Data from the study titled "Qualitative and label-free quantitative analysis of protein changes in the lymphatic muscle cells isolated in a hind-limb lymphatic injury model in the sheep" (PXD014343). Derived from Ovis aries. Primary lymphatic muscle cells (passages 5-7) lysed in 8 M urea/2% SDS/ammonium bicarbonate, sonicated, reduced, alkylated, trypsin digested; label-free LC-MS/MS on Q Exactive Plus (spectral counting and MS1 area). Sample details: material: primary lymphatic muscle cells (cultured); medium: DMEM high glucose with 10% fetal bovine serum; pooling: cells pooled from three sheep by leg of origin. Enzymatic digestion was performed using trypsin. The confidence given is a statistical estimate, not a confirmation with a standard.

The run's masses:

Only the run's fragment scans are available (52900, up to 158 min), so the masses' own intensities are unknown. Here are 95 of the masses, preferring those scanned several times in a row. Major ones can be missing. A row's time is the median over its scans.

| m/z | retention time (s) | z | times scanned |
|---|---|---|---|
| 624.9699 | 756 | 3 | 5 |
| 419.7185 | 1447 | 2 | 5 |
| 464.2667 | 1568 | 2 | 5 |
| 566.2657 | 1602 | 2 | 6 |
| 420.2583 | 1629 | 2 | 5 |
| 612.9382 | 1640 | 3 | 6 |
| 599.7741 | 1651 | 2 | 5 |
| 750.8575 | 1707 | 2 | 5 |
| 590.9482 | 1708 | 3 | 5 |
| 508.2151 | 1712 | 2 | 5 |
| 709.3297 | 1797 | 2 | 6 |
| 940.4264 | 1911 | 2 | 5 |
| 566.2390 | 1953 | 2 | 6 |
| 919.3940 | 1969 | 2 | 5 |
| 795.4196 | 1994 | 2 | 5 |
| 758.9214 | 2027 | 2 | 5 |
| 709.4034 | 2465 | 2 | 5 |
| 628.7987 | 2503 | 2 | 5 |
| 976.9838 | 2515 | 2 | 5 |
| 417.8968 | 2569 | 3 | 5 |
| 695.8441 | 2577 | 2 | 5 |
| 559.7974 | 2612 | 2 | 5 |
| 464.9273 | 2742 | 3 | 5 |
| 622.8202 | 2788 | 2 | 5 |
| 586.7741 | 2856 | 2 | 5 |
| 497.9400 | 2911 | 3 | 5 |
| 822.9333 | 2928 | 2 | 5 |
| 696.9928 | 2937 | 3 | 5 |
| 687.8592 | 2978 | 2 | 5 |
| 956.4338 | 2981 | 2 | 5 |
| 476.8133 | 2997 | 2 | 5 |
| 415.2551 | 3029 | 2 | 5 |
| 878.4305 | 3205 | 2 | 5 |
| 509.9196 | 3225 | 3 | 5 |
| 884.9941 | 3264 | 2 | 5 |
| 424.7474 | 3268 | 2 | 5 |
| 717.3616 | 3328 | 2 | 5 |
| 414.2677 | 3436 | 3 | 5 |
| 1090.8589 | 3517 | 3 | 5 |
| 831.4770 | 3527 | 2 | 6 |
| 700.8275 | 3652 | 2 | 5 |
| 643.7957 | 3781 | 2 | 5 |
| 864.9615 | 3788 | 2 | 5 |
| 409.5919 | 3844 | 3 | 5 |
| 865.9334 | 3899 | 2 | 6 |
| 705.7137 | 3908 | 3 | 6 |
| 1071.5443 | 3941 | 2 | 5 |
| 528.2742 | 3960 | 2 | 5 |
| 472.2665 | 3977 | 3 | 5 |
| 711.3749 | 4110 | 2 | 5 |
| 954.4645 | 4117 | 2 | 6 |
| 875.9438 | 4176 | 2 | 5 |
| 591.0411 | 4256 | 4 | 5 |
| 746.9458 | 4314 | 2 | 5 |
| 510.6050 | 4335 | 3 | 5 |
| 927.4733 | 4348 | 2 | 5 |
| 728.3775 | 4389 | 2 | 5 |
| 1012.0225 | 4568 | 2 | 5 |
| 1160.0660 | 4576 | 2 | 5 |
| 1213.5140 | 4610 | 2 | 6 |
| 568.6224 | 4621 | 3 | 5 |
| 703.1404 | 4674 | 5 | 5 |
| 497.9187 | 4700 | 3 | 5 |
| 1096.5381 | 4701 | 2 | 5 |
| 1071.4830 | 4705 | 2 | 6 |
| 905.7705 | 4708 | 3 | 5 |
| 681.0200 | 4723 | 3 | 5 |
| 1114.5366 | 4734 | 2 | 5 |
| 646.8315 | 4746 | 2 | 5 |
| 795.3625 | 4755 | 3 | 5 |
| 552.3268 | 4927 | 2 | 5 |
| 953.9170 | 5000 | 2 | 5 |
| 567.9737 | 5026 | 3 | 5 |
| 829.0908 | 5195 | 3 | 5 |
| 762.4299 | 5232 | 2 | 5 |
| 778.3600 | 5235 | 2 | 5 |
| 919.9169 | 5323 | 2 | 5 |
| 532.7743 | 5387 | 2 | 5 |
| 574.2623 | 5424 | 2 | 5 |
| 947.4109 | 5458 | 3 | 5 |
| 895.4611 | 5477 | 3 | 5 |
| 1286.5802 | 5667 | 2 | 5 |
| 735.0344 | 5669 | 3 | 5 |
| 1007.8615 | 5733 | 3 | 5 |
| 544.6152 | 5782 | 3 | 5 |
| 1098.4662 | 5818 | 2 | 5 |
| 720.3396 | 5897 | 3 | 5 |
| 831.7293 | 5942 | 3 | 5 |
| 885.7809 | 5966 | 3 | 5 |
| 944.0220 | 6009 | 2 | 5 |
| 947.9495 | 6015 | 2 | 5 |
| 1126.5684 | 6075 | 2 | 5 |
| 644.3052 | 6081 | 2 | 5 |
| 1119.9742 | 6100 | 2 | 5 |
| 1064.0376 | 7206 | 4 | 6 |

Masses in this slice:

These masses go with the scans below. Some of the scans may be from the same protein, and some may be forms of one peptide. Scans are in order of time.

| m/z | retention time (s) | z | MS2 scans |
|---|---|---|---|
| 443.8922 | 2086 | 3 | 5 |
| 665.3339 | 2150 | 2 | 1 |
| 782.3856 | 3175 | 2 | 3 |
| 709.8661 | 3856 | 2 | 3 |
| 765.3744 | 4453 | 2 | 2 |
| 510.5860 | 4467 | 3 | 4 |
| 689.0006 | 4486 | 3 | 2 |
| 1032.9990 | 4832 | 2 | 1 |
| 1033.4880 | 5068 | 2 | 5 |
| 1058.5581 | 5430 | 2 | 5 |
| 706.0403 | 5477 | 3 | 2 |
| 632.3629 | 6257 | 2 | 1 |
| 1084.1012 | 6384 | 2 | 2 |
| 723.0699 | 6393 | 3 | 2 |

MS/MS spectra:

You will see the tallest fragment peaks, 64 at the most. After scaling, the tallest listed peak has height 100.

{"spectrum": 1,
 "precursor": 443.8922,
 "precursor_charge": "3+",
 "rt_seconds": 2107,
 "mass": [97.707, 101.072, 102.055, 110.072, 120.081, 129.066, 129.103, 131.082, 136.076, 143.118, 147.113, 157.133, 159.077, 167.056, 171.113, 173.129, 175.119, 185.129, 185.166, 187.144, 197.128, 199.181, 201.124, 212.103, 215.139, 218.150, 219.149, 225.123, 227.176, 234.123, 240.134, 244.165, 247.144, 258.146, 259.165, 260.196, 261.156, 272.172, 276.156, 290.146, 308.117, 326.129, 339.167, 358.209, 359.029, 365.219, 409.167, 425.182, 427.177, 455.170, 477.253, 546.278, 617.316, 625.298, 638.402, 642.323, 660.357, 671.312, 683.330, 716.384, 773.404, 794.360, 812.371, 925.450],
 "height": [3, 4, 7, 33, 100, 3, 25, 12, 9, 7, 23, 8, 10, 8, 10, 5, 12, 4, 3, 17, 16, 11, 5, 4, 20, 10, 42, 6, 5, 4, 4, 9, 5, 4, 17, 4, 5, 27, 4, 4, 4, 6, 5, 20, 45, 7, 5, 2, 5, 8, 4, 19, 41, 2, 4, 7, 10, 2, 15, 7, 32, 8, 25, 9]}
Peak assignments: 102.06 Imm-E, 110.07 Imm-H, 120.08 Imm-F, 129.10 y1-H2O, 131.08 y2++, 147.11 y1, 219.15 a2, 240.13 internal VSA-H2O, 247.14 b2, 258.15 internal VSA, 261.16 y2, 326.13 internal GMH, 358.21 y3, 455.17 internal EGMH, 477.25 y4-H2O, 683.33 y6, 794.36 y7-H2O, 812.37 y7, 925.45 y8
Putative IDs: {"FVSAIEGMHPNK": 0.99}
Protein: Uncharacterized protein (JEQ12_017528, A0A6P3YM20)

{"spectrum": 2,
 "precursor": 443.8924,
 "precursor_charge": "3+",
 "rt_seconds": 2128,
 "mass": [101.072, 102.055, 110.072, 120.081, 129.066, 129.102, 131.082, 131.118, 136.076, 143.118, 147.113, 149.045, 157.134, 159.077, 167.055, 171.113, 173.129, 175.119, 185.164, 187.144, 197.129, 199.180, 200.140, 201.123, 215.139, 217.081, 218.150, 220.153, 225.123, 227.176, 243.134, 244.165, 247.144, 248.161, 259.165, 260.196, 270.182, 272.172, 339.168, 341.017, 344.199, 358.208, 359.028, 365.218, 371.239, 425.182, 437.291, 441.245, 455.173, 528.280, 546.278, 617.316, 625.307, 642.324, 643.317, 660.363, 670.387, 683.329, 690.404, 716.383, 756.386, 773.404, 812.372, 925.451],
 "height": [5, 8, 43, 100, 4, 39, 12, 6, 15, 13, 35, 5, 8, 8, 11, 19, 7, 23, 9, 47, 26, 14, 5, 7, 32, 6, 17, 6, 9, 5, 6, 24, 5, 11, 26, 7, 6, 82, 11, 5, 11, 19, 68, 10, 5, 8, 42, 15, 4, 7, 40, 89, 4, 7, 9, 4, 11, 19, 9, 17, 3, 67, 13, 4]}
The same precursor as scan 1 and at about the same time. The peaks in common include scan 1's b2, y1, y2++, y3, y6, y7 and y8.
Peak assignments: 102.06 Imm-E, 110.07 Imm-H, 120.08 Imm-F, 129.10 y1-H2O, 131.08 y2++, 147.11 y1, 247.14 b2, 358.21 y3, 455.17 internal EGMH, 683.33 y6, 812.37 y7, 925.45 y8
Putative IDs: {"FVSAIEGMHPNK": 0.99}
Protein: Uncharacterized protein (JEQ12_017528, A0A6P3YM20)

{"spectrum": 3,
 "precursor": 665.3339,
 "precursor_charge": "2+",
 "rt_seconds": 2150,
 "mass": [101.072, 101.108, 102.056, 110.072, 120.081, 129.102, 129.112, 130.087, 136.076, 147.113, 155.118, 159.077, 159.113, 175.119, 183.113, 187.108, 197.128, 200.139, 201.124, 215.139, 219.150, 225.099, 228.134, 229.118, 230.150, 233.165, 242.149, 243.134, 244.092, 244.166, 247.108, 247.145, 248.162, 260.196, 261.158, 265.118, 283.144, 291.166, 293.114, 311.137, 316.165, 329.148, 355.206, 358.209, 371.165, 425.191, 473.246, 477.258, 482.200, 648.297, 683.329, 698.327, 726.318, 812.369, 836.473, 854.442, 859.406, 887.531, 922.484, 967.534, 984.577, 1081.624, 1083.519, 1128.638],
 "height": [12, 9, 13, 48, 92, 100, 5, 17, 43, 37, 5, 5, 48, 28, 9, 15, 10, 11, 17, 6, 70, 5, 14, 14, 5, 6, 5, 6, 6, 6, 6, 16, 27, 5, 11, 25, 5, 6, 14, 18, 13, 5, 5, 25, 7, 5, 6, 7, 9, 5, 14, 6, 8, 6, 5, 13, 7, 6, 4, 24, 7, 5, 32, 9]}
The same neutral mass as scan 1, in a different charge state. The peaks in common include that scan's b2, y1, y2, y3, y6 and y7.
Peak assignments: 101.11 Imm-K, 102.06 Imm-E, 110.07 Imm-H, 120.08 Imm-F, 129.10 y1-H2O, 130.09 y1-NH3, 147.11 y1, 219.15 a2, 247.15 b2, 261.16 y2, 316.17 b3-H2O, 358.21 y3, 477.26 y4-H2O, 683.33 y6, 812.37 y7, 1083.52 y10
Putative IDs: {"FVSAIEGMHPNK": 0.99}
Protein: Uncharacterized protein (JEQ12_017528, A0A6P3YM20)

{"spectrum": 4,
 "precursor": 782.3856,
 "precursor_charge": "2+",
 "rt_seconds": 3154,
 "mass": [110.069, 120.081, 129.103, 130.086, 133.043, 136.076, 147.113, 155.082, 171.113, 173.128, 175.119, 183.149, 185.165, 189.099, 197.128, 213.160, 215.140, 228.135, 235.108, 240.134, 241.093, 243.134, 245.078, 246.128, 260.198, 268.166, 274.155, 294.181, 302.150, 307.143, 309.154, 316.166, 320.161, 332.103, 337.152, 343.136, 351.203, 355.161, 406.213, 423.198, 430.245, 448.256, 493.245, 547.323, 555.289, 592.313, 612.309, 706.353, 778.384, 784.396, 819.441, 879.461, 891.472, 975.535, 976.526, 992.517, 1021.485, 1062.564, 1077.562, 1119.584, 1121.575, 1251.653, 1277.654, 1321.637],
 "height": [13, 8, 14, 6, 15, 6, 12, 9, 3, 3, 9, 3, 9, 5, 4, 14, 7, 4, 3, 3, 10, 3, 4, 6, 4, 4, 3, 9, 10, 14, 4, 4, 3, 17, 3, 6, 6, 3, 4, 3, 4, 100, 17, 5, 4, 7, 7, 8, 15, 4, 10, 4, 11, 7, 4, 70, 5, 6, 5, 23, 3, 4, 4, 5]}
Peak assignments: 129.10 y1-H2O, 130.09 y1-NH3, 133.04 Imm-C(cam), 147.11 y1, 307.14 y2, 332.10 b3, 406.21 y3, 493.25 y4, 592.31 y5, 706.35 y6, 819.44 y7, 975.54 y9, 1062.56 y10, 1119.58 y11
Putative IDs: {"GNC(+57.02)LGSGVLNVSVC(+57.02)K": 0.99}
Protein: Uncharacterized protein (JEQ12_017528, A0A6P3YM20)

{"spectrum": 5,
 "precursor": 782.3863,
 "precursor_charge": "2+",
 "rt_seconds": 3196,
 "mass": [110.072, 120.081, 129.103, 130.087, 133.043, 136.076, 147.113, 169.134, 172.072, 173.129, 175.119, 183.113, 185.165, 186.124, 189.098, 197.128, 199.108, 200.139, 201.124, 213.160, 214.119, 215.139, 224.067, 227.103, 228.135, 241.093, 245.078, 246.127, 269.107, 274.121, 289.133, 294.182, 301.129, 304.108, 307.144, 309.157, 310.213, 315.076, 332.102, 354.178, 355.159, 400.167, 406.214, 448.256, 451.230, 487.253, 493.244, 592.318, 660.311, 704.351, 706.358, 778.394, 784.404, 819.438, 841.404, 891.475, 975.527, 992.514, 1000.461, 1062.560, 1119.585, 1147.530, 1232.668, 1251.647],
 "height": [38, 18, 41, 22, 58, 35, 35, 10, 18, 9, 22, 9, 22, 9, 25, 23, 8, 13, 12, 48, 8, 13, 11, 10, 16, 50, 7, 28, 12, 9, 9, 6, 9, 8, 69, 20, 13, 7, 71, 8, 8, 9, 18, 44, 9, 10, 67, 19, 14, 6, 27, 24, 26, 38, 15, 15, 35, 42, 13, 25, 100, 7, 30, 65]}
The same precursor as scan 4. Shared peaks include that scan's y3, y4, y5, y6, y7, y9, y10 and y11.
Peak assignments: 129.10 y1-H2O, 130.09 y1-NH3, 133.04 Imm-C(cam), 147.11 y1, 172.07 b2, 289.13 y2-H2O, 304.11 a3, 307.14 y2, 315.08 b3-NH3, 332.10 b3, 406.21 y3, 493.24 y4, 592.32 y5, 706.36 y6, 819.44 y7, 975.53 y9, 1062.56 y10, 1119.59 y11, 1232.67 y12
Putative IDs: {"GNC(+57.02)LGSGVLNVSVC(+57.02)K": 0.99}
Protein: Uncharacterized protein (JEQ12_017528, A0A6P3YM20)

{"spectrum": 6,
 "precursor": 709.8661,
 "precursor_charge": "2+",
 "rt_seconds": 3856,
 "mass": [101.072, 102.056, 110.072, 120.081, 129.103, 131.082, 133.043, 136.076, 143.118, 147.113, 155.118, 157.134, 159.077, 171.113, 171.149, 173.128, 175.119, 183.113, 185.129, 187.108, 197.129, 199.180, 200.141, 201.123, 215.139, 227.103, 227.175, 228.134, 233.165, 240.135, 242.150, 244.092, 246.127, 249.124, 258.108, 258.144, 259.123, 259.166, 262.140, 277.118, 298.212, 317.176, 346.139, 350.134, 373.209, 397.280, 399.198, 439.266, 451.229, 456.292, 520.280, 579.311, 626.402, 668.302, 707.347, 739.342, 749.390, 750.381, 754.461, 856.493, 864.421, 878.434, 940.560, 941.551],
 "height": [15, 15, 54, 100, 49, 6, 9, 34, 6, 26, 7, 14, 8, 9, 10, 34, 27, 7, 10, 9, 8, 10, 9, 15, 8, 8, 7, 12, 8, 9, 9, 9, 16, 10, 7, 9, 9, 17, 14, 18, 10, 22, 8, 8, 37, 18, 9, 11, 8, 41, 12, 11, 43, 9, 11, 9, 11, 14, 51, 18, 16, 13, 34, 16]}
Peak assignments: 101.07 Imm-Q, 102.06 Imm-E, 120.08 Imm-F, 175.12 y1, 350.13 b3, 439.27 y4-NH3, 456.29 y4, 626.40 y6, 754.46 y7, 940.56 y9
Putative IDs: {"SDFESVQGLPALR": 0.99}
Protein: Uncharacterized protein (JEQ12_017528, A0A6P3YM20)

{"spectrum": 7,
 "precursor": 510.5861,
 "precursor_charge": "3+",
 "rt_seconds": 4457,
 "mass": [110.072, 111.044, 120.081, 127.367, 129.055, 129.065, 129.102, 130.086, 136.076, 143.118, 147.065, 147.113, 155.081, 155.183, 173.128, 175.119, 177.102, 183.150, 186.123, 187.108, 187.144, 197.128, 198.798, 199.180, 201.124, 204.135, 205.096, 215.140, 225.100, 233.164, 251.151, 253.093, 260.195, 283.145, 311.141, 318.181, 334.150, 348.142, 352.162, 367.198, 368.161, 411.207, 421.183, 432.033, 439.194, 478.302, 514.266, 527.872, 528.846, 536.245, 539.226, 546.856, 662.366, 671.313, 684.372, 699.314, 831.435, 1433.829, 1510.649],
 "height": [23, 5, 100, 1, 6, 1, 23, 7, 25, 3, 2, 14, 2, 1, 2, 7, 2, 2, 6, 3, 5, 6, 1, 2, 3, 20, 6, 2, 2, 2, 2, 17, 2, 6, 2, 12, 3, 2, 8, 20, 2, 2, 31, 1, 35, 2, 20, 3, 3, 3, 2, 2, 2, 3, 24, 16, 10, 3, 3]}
Peak assignments: 110.07 Imm-H, 120.08 Imm-F, 129.10 y1-H2O, 130.09 y1-NH3, 136.08 Imm-Y, 147.11 y1, 177.10 internal FG-CO, 186.12 y2-H2O, 187.11 y2-NH3, 204.14 y2, 205.10 internal FG, 225.10 a2, 253.09 b2, 283.15 internal YF-CO, 311.14 internal YF, 318.18 internal FGL, 334.15 b3-H2O, 352.16 b3, 367.20 y3, 368.16 internal YFG, 421.18 b4-H2O, 439.19 b4, 514.27 y4, 536.25 b5, 671.31 a6, 684.37 y6, 699.31 b6, 831.44 y7
Putative IDs: {"HDVSPYFGLFYGK": 0.99}
Protein: Uncharacterized protein (JEQ12_017528, A0A6P3YM20)

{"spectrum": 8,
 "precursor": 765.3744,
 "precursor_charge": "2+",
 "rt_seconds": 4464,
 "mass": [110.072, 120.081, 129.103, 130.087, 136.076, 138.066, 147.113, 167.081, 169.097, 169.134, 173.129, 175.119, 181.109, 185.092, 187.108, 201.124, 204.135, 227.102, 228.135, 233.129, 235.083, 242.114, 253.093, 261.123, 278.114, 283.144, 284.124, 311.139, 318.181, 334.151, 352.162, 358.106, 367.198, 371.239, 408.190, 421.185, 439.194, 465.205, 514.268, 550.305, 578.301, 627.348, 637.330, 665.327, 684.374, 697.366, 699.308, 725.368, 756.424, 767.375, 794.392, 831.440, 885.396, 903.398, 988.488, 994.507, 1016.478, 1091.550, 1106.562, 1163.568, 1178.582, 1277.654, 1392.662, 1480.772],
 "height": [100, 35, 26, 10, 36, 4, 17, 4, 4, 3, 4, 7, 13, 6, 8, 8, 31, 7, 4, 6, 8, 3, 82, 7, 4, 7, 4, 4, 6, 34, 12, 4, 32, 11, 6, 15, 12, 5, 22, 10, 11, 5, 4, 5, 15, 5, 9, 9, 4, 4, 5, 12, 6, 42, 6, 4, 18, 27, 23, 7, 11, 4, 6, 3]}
The same neutral mass as scan 7, at another charge and at about the same time. Shared peaks include scan 7's b4, b6, y1, y2, y3, y4, y6 and y7.
Peak assignments: 110.07 Imm-H, 120.08 Imm-F, 129.10 y1-H2O, 130.09 y1-NH3, 136.08 Imm-Y, 147.11 y1, 167.08 internal SP-H2O, 185.09 internal SP, 187.11 y2-NH3, 204.14 y2, 233.13 internal PY-CO, 235.08 b2-H2O, 253.09 b2, 261.12 internal PY, 283.14 internal YF-CO, 311.14 internal YF, 318.18 internal FGL, 334.15 b3-H2O, 352.16 b3, 367.20 y3, 408.19 internal PYF, 421.19 b4-H2O, 439.19 b4, 514.27 y4, 578.30 internal PYFGL, 627.35 y5, 684.37 y6, 699.31 b6, 725.37 internal PYFGLF, 831.44 y7, 885.40 b8-H2O, 903.40 b8, 988.49 a9, 994.51 y8, 1016.48 b9, 1091.55 y9, 1163.57 b10, 1178.58 y10, 1277.65 y11, 1392.66 y12
Putative IDs: {"HDVSPYFGLFYGK": 0.99}
Protein: Uncharacterized protein (JEQ12_017528, A0A6P3YM20)

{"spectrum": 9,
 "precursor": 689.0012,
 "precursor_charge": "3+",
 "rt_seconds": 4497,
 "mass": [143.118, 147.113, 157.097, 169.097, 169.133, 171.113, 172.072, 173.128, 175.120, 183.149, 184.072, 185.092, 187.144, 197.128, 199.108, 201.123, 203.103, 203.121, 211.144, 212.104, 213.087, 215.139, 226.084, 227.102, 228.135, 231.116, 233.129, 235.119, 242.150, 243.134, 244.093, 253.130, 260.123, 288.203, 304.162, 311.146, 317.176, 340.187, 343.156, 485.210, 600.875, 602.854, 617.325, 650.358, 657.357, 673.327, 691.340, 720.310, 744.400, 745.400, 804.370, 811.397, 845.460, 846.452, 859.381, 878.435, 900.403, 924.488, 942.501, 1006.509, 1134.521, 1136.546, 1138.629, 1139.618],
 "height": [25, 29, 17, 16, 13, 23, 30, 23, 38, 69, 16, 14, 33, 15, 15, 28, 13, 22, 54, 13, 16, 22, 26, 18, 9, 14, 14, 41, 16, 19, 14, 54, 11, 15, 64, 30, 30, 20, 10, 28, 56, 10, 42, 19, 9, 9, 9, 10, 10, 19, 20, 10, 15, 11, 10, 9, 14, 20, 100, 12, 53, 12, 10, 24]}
Peak assignments: 147.11 y1, 172.07 b2, 226.08 b3-NH3, 900.40 y7, 1134.52 y9
Putative IDs: {"NGAPIIMSFPHFYQADEK": 0.60}
Protein: Uncharacterized protein (JEQ12_017528, A0A6P3YM20), if the peptide is right

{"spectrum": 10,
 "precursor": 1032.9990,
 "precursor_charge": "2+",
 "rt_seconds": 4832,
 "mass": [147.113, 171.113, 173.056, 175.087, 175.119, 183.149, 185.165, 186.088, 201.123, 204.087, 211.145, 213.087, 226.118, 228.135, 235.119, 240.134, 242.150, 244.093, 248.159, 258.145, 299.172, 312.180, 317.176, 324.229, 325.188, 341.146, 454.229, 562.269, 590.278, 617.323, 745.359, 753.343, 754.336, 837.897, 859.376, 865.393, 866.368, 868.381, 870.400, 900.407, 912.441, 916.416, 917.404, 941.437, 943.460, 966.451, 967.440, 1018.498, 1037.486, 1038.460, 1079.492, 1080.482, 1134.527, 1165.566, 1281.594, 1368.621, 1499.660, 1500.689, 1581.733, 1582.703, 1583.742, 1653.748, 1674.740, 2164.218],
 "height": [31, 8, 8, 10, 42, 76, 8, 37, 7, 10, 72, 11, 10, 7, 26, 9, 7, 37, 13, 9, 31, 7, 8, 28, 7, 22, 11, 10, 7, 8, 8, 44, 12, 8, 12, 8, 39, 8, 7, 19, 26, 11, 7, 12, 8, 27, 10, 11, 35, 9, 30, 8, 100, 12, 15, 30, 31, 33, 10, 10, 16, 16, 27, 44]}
Peak assignments: 147.11 y1, 226.12 internal GAP, 258.15 y2-H2O, 324.23 internal PII, 590.28 y5, 753.34 y6, 837.90 b15++, 900.41 y7, 1037.49 y8, 1134.53 y9, 1165.57 b11, 1281.59 y10, 1368.62 y11, 1499.66 y12
Putative IDs: {"NGAPIIMSFPHFYQADEK": 0.95}
Protein: Uncharacterized protein (JEQ12_017528, A0A6P3YM20)

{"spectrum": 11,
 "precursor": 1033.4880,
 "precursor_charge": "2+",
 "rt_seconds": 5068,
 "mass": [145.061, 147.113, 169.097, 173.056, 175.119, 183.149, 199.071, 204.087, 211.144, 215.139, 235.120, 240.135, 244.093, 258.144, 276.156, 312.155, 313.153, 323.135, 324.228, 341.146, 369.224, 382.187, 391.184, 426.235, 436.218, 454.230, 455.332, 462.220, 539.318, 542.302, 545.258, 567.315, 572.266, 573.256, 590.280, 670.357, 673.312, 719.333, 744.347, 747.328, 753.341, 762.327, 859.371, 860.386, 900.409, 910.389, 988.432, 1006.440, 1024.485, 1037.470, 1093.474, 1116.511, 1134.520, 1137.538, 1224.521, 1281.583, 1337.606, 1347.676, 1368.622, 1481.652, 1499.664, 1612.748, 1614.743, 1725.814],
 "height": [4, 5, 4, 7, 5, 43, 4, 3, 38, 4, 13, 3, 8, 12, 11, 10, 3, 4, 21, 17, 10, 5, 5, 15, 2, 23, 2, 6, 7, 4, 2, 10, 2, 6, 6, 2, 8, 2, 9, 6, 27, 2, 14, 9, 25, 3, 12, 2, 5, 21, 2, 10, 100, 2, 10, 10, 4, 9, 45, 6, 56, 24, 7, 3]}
Against scan 10, this peptide measures about 0.98 Da heavier. Shared peaks include that scan's y5, y6, y7, y8, y9, y10, y11 and y12.
Peak assignments: 145.06 a2, 147.11 y1, 169.10 internal AP, 173.06 b2, 183.15 internal PI-CO, 211.14 internal PI, 235.12 internal PH, 244.09 b3, 258.14 y2-H2O, 276.16 y2, 313.15 a4, 323.14 b4-H2O, 324.23 internal PII, 341.15 b4, 382.19 internal FPH, 391.18 y3, 426.24 a5, 436.22 b5-H2O, 454.23 b5, 462.22 y4, 539.32 a6, 542.30 internal PIIMS, 567.32 b6, 572.27 y5-H2O, 573.26 y5-NH3, 590.28 y5, 673.31 internal PHFYQ, 744.35 internal PHFYQA, 753.34 y6, 900.41 y7, 1024.49 prec-H2O++, 1037.47 y8, 1116.51 y9-H2O, 1134.52 y9, 1281.58 y10, 1368.62 y11, 1481.65 y12-H2O, 1499.66 y12, 1612.75 y13
Putative IDs: {"N(+0.98)GAPIIMSFPHFYQADEK": 0.98}
Protein: Uncharacterized protein (JEQ12_017528, A0A6P3YM20)

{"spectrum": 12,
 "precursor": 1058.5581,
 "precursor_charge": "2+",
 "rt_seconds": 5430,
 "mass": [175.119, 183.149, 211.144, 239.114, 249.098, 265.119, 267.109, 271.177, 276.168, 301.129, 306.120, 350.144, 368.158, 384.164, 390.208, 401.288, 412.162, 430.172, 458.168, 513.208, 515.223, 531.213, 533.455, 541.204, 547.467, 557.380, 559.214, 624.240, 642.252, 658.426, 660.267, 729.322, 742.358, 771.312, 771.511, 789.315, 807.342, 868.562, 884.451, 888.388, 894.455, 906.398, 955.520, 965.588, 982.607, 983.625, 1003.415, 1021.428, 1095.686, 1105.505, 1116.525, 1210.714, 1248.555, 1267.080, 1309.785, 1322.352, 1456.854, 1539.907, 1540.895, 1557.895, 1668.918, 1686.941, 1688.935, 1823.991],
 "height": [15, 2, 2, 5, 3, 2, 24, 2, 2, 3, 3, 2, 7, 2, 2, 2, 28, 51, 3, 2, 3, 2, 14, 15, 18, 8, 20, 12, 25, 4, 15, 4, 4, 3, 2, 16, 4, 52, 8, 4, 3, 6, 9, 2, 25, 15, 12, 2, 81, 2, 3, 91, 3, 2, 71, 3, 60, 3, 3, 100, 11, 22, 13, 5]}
Peak assignments: 175.12 y1, 183.15 internal PL-CO, 211.14 internal PL, 239.11 internal HE-CO, 249.10 internal HE-H2O, 265.12 a2, 267.11 internal HE, 271.18 y2-NH3, 301.13 internal YH, 350.14 internal HET-H2O, 368.16 internal HET, 401.29 y3, 412.16 b3-H2O, 430.17 b3, 515.22 internal HETF, 541.20 b4-H2O, 557.38 y5, 559.21 b4, 642.25 b5-H2O, 658.43 y6, 660.27 b5, 771.51 y7, 789.32 b6-H2O, 868.56 y8, 888.39 b7-H2O, 906.40 b7, 965.59 y9-NH3, 982.61 y9, 1003.42 b8-H2O, 1021.43 b8, 1095.69 y10, 1210.71 y11, 1248.56 b10, 1309.79 y12, 1456.85 y13, 1539.91 y14-H2O, 1557.90 y14, 1668.92 y15-H2O, 1686.94 y15, 1823.99 y16
Putative IDs: {"EYHETFVDINPLTGVILR": 0.99}
Protein: Uncharacterized protein (JEQ12_017528, A0A6P3YM20)

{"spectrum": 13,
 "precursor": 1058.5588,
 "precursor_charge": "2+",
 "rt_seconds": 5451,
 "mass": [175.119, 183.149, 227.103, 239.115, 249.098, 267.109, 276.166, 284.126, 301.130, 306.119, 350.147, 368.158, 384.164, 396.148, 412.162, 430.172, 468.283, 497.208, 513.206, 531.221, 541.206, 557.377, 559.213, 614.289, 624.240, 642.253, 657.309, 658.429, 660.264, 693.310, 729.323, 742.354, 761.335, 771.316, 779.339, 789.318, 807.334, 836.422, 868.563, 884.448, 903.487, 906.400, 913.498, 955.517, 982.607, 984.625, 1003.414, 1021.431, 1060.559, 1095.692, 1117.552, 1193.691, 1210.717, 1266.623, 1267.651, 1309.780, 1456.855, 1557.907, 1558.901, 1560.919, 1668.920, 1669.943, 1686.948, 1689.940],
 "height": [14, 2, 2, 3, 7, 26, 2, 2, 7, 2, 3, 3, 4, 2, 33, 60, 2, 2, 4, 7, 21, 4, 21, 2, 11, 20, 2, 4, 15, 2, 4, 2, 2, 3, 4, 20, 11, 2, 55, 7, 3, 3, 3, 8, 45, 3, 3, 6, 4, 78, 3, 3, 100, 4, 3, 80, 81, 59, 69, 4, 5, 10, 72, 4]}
The same precursor as scan 12 and at about the same time. The peaks in common include scan 12's y8, y9, y10, y11, y12, y13, y14 and y15.
Peak assignments: 175.12 y1, 239.12 internal HE-CO, 249.10 internal HE-H2O, 267.11 internal HE, 301.13 internal YH, 350.15 internal HET-H2O, 368.16 internal HET, 412.16 b3-H2O, 430.17 b3, 468.28 internal PLTGV, 531.22 a4, 541.21 b4-H2O, 557.38 y5, 559.21 b4, 642.25 b5-H2O, 658.43 y6, 660.26 b5, 779.34 a6, 789.32 b6-H2O, 807.33 b6, 868.56 y8, 906.40 b7, 982.61 y9, 1003.41 b8-H2O, 1021.43 b8, 1095.69 y10, 1193.69 y11-NH3, 1210.72 y11, 1309.78 y12, 1456.86 y13, 1557.91 y14, 1558.90 y14 13C, 1668.92 y15-H2O, 1686.95 y15
Putative IDs: {"EYHETFVDINPLTGVILR": 0.98}
Protein: Uncharacterized protein (JEQ12_017528, A0A6P3YM20)

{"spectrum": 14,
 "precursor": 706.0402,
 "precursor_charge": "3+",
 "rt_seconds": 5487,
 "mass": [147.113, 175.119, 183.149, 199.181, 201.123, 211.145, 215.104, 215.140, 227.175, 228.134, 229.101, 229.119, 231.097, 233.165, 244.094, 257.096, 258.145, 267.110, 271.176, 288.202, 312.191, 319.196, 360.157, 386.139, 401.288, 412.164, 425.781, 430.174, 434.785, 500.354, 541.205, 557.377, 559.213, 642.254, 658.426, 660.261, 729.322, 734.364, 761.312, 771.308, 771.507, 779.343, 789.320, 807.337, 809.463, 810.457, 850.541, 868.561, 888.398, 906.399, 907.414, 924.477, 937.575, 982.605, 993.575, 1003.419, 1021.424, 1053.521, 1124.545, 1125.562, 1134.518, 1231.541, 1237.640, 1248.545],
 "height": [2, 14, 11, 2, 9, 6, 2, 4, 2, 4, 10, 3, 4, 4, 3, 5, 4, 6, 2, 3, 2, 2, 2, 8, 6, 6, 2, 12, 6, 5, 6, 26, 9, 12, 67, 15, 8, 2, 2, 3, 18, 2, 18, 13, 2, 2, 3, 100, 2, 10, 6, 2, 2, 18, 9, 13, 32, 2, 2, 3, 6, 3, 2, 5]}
The same neutral mass as scan 12, in a different charge state. Shared peaks include that scan's b10, y1, y3, y5, y6, y7, y8 and y9.
Peak assignments: 175.12 y1, 183.15 internal PL-CO, 199.18 internal IL-CO, 201.12 internal DI-CO, 211.15 internal PL, 215.10 internal VD, 215.14 internal LT, 227.18 internal IL, 228.13 internal IN, 229.12 internal DI, 231.10 internal ET, 258.15 internal TGV, 267.11 internal HE, 271.18 y2-NH3, 288.20 y2, 312.19 internal PLT, 401.29 y3, 412.16 b3-H2O, 425.78 y8-H2O++, 430.17 b3, 434.79 y8++, 500.35 y4, 541.21 b4-H2O, 557.38 y5, 559.21 b4, 642.25 b5-H2O, 658.43 y6, 660.26 b5, 771.51 y7, 789.32 b6-H2O, 807.34 b6, 850.54 y8-H2O, 868.56 y8, 888.40 b7-H2O, 906.40 b7, 982.61 y9, 1003.42 b8-H2O, 1021.42 b8, 1134.52 b9, 1231.54 b10-NH3, 1248.55 b10
Putative IDs: {"EYHETFVDINPLTGVILR": 0.99}
Protein: Uncharacterized protein (JEQ12_017528, A0A6P3YM20)

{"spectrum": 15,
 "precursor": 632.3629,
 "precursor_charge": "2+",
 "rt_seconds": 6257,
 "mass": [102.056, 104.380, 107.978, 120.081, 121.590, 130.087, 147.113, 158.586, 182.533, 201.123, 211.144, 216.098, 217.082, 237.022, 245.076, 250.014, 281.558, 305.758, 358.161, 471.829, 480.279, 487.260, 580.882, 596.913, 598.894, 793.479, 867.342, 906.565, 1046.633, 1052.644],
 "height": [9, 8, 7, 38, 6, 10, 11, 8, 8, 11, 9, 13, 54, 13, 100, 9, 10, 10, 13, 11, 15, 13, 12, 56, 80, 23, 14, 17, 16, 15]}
Peak assignments: 102.06 Imm-E, 120.08 Imm-F, 130.09 y1-NH3, 147.11 y1, 201.12 internal LS, 217.08 a2, 245.08 b2, 358.16 b3, 480.28 y4, 793.48 y7, 906.57 y8
Putative IDs: {"DEILSLISVFK": 0.99}
Protein: Uncharacterized protein (JEQ12_017528, A0A6P3YM20)

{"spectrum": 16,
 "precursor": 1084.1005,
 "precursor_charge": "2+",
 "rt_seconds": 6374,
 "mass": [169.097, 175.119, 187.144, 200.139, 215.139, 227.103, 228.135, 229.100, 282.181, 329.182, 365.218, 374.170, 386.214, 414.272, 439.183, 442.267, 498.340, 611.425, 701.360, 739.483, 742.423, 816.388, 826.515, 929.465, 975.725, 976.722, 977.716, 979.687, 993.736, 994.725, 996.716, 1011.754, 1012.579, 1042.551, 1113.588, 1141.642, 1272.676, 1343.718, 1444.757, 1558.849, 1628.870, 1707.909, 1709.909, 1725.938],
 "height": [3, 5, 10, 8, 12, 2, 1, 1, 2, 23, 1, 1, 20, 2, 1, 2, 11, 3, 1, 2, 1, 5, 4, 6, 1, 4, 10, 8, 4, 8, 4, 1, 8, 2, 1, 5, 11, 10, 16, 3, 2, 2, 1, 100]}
Peak assignments: 169.10 internal PA, 175.12 y1, 187.14 a2, 200.14 internal IN-CO, 215.14 b2, 228.14 internal IN, 282.18 internal IPA, 329.18 b3, 414.27 a4, 442.27 b4, 498.34 y4, 611.43 y5, 739.48 y6, 826.52 y7, 1141.64 y9, 1272.68 y10, 1343.72 y11, 1444.76 y12, 1628.87 y14, 1725.94 y15
Putative IDs: {"TINIPALTAMEWSQLPLLR": 0.99}
Protein: Uncharacterized protein (JEQ12_017528, A0A6P3YM20)

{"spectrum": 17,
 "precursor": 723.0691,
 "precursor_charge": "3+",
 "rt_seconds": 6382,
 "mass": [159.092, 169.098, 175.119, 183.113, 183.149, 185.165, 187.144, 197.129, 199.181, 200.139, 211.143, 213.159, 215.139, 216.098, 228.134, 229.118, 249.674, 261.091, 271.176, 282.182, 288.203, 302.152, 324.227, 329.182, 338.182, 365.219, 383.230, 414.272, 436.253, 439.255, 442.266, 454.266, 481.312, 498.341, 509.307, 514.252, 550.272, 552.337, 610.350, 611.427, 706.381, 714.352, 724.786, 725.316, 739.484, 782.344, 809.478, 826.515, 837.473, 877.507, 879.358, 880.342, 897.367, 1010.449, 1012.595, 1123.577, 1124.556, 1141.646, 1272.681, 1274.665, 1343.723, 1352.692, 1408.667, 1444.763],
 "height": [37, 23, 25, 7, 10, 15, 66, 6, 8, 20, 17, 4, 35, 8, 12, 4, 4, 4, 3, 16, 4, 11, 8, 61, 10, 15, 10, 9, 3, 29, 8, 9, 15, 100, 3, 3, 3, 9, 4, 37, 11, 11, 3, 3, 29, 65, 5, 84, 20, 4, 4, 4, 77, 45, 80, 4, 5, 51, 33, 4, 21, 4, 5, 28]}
The same neutral mass as scan 16, in a different charge state and at about the same time. The peaks in common include scan 16's y4, y5, y6, y7, y9, y10, y11 and y12.
Peak assignments: 159.09 Imm-W, 169.10 internal PA, 175.12 y1, 183.15 internal IP-CO, 187.14 a2, 197.13 b2-H2O, 200.14 internal IN-CO, 211.14 internal IP, 215.14 b2, 216.10 internal SQ, 228.13 internal IN, 249.67 y4++, 261.09 internal ME, 271.18 y2-NH3, 282.18 internal IPA, 288.20 y2, 324.23 internal LPL, 329.18 b3, 383.23 internal PALT, 414.27 a4, 442.27 b4, 454.27 internal PALTA, 481.31 y4-NH3, 498.34 y4, 610.35 b6, 611.43 y5, 739.48 y6, 826.52 y7, 877.51 b9-H2O, 1012.60 y8, 1141.65 y9, 1272.68 y10, 1343.72 y11, 1444.76 y12
Putative IDs: {"TINIPALTAMEWSQLPLLR": 0.99}
Protein: Uncharacterized protein (JEQ12_017528, A0A6P3YM20)

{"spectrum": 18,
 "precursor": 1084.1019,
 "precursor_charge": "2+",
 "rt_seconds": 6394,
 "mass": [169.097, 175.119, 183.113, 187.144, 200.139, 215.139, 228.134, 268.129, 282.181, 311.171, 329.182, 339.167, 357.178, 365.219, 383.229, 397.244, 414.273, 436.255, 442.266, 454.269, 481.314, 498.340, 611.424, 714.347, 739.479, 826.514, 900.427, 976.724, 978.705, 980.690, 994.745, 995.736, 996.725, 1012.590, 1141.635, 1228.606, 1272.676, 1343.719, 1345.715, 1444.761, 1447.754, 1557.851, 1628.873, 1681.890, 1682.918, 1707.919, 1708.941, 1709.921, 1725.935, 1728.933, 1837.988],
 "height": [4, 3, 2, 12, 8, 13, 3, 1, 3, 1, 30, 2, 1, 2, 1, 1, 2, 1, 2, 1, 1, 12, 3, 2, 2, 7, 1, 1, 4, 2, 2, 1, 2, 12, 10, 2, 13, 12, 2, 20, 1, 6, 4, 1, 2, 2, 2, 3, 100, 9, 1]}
The same precursor as scan 16 and at about the same time. The peaks in common include scan 16's y6, y7, y9, y10, y11, y12, y14 and y15.
Peak assignments: 169.10 internal PA, 175.12 y1, 187.14 a2, 200.14 internal IN-CO, 215.14 b2, 228.13 internal IN, 282.18 internal IPA, 311.17 b3-H2O, 329.18 b3, 383.23 internal PALT, 414.27 a4, 442.27 b4, 454.27 internal PALTA, 481.31 y4-NH3, 498.34 y4, 611.42 y5, 739.48 y6, 826.51 y7, 1012.59 y8, 1141.64 y9, 1272.68 y10, 1343.72 y11, 1444.76 y12, 1557.85 y13, 1628.87 y14, 1707.92 y15-H2O, 1725.94 y15
Putative IDs: {"TINIPALTAMEWSQLPLLR": 0.99}
Protein: Uncharacterized protein (JEQ12_017528, A0A6P3YM20)

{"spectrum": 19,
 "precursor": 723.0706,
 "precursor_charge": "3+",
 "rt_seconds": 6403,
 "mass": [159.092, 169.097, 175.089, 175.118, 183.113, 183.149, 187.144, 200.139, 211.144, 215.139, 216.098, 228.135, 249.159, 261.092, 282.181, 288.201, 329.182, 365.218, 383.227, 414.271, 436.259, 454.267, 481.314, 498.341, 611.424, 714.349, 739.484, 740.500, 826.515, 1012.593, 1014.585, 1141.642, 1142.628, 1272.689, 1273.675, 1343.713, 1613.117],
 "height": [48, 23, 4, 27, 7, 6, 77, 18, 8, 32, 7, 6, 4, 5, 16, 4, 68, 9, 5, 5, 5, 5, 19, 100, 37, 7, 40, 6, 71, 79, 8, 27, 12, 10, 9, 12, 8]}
The same neutral mass as scan 18, in a different charge state and at about the same time. Recurring here: that scan's y4, y5, y6, y7, y8, y9, y10 and y11.
Peak assignments: 159.09 Imm-W, 169.10 internal PA, 175.12 y1, 183.15 internal IP-CO, 187.14 a2, 200.14 internal IN-CO, 211.14 internal IP, 215.14 b2, 216.10 internal SQ, 228.14 internal IN, 261.09 internal ME, 282.18 internal IPA, 288.20 y2, 329.18 b3, 383.23 internal PALT, 454.27 internal PALTA, 481.31 y4-NH3, 498.34 y4, 611.42 y5, 739.48 y6, 826.52 y7, 1012.59 y8, 1141.64 y9, 1272.69 y10, 1343.71 y11
Putative IDs: {"TINIPALTAMEWSQLPLLR": 0.99}
Protein: Uncharacterized protein (JEQ12_017528, A0A6P3YM20)

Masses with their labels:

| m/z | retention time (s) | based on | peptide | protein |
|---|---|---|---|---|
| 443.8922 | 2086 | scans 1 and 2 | FVSAIEGMHPNK | Uncharacterized protein (A0A6P3YM20) |
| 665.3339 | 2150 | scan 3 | FVSAIEGMHPNK | Uncharacterized protein (A0A6P3YM20) |
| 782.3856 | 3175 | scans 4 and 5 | GNC(+57.02)LGSGVLNVSVC(+57.02)K | Uncharacterized protein (A0A6P3YM20) |
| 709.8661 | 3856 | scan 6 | SDFESVQGLPALR | Uncharacterized protein (A0A6P3YM20) |
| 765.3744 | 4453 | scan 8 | HDVSPYFGLFYGK | Uncharacterized protein (A0A6P3YM20) |
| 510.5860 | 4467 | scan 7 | HDVSPYFGLFYGK | Uncharacterized protein (A0A6P3YM20) |
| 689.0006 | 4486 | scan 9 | NGAPIIMSFPHFYQADEK (uncertain) | Uncharacterized protein (A0A6P3YM20), if the peptide is right |
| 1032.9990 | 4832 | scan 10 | NGAPIIMSFPHFYQADEK | Uncharacterized protein (A0A6P3YM20) |
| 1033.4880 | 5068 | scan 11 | N(+0.98)GAPIIMSFPHFYQADEK | Uncharacterized protein (A0A6P3YM20) |
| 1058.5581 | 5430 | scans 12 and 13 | EYHETFVDINPLTGVILR | Uncharacterized protein (A0A6P3YM20) |
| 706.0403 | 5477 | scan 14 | EYHETFVDINPLTGVILR | Uncharacterized protein (A0A6P3YM20) |
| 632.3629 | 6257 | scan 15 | DEILSLISVFK | Uncharacterized protein (A0A6P3YM20) |
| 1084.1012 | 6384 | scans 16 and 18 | TINIPALTAMEWSQLPLLR | Uncharacterized protein (A0A6P3YM20) |
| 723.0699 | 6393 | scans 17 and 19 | TINIPALTAMEWSQLPLLR | Uncharacterized protein (A0A6P3YM20) |

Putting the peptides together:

- Scans 1, 2, 3, 4, 5, 6, 7, 8, 10, 11, 12, 13, 14, 15, 16, 17, 18 and 19: 8 peptides of Uncharacterized protein (JEQ12_017528, A0A6P3YM20). These scans cover residues 135-153, 182-205, 282-294 and 316-378 of its 478 residues. Scan 9 may belong here too.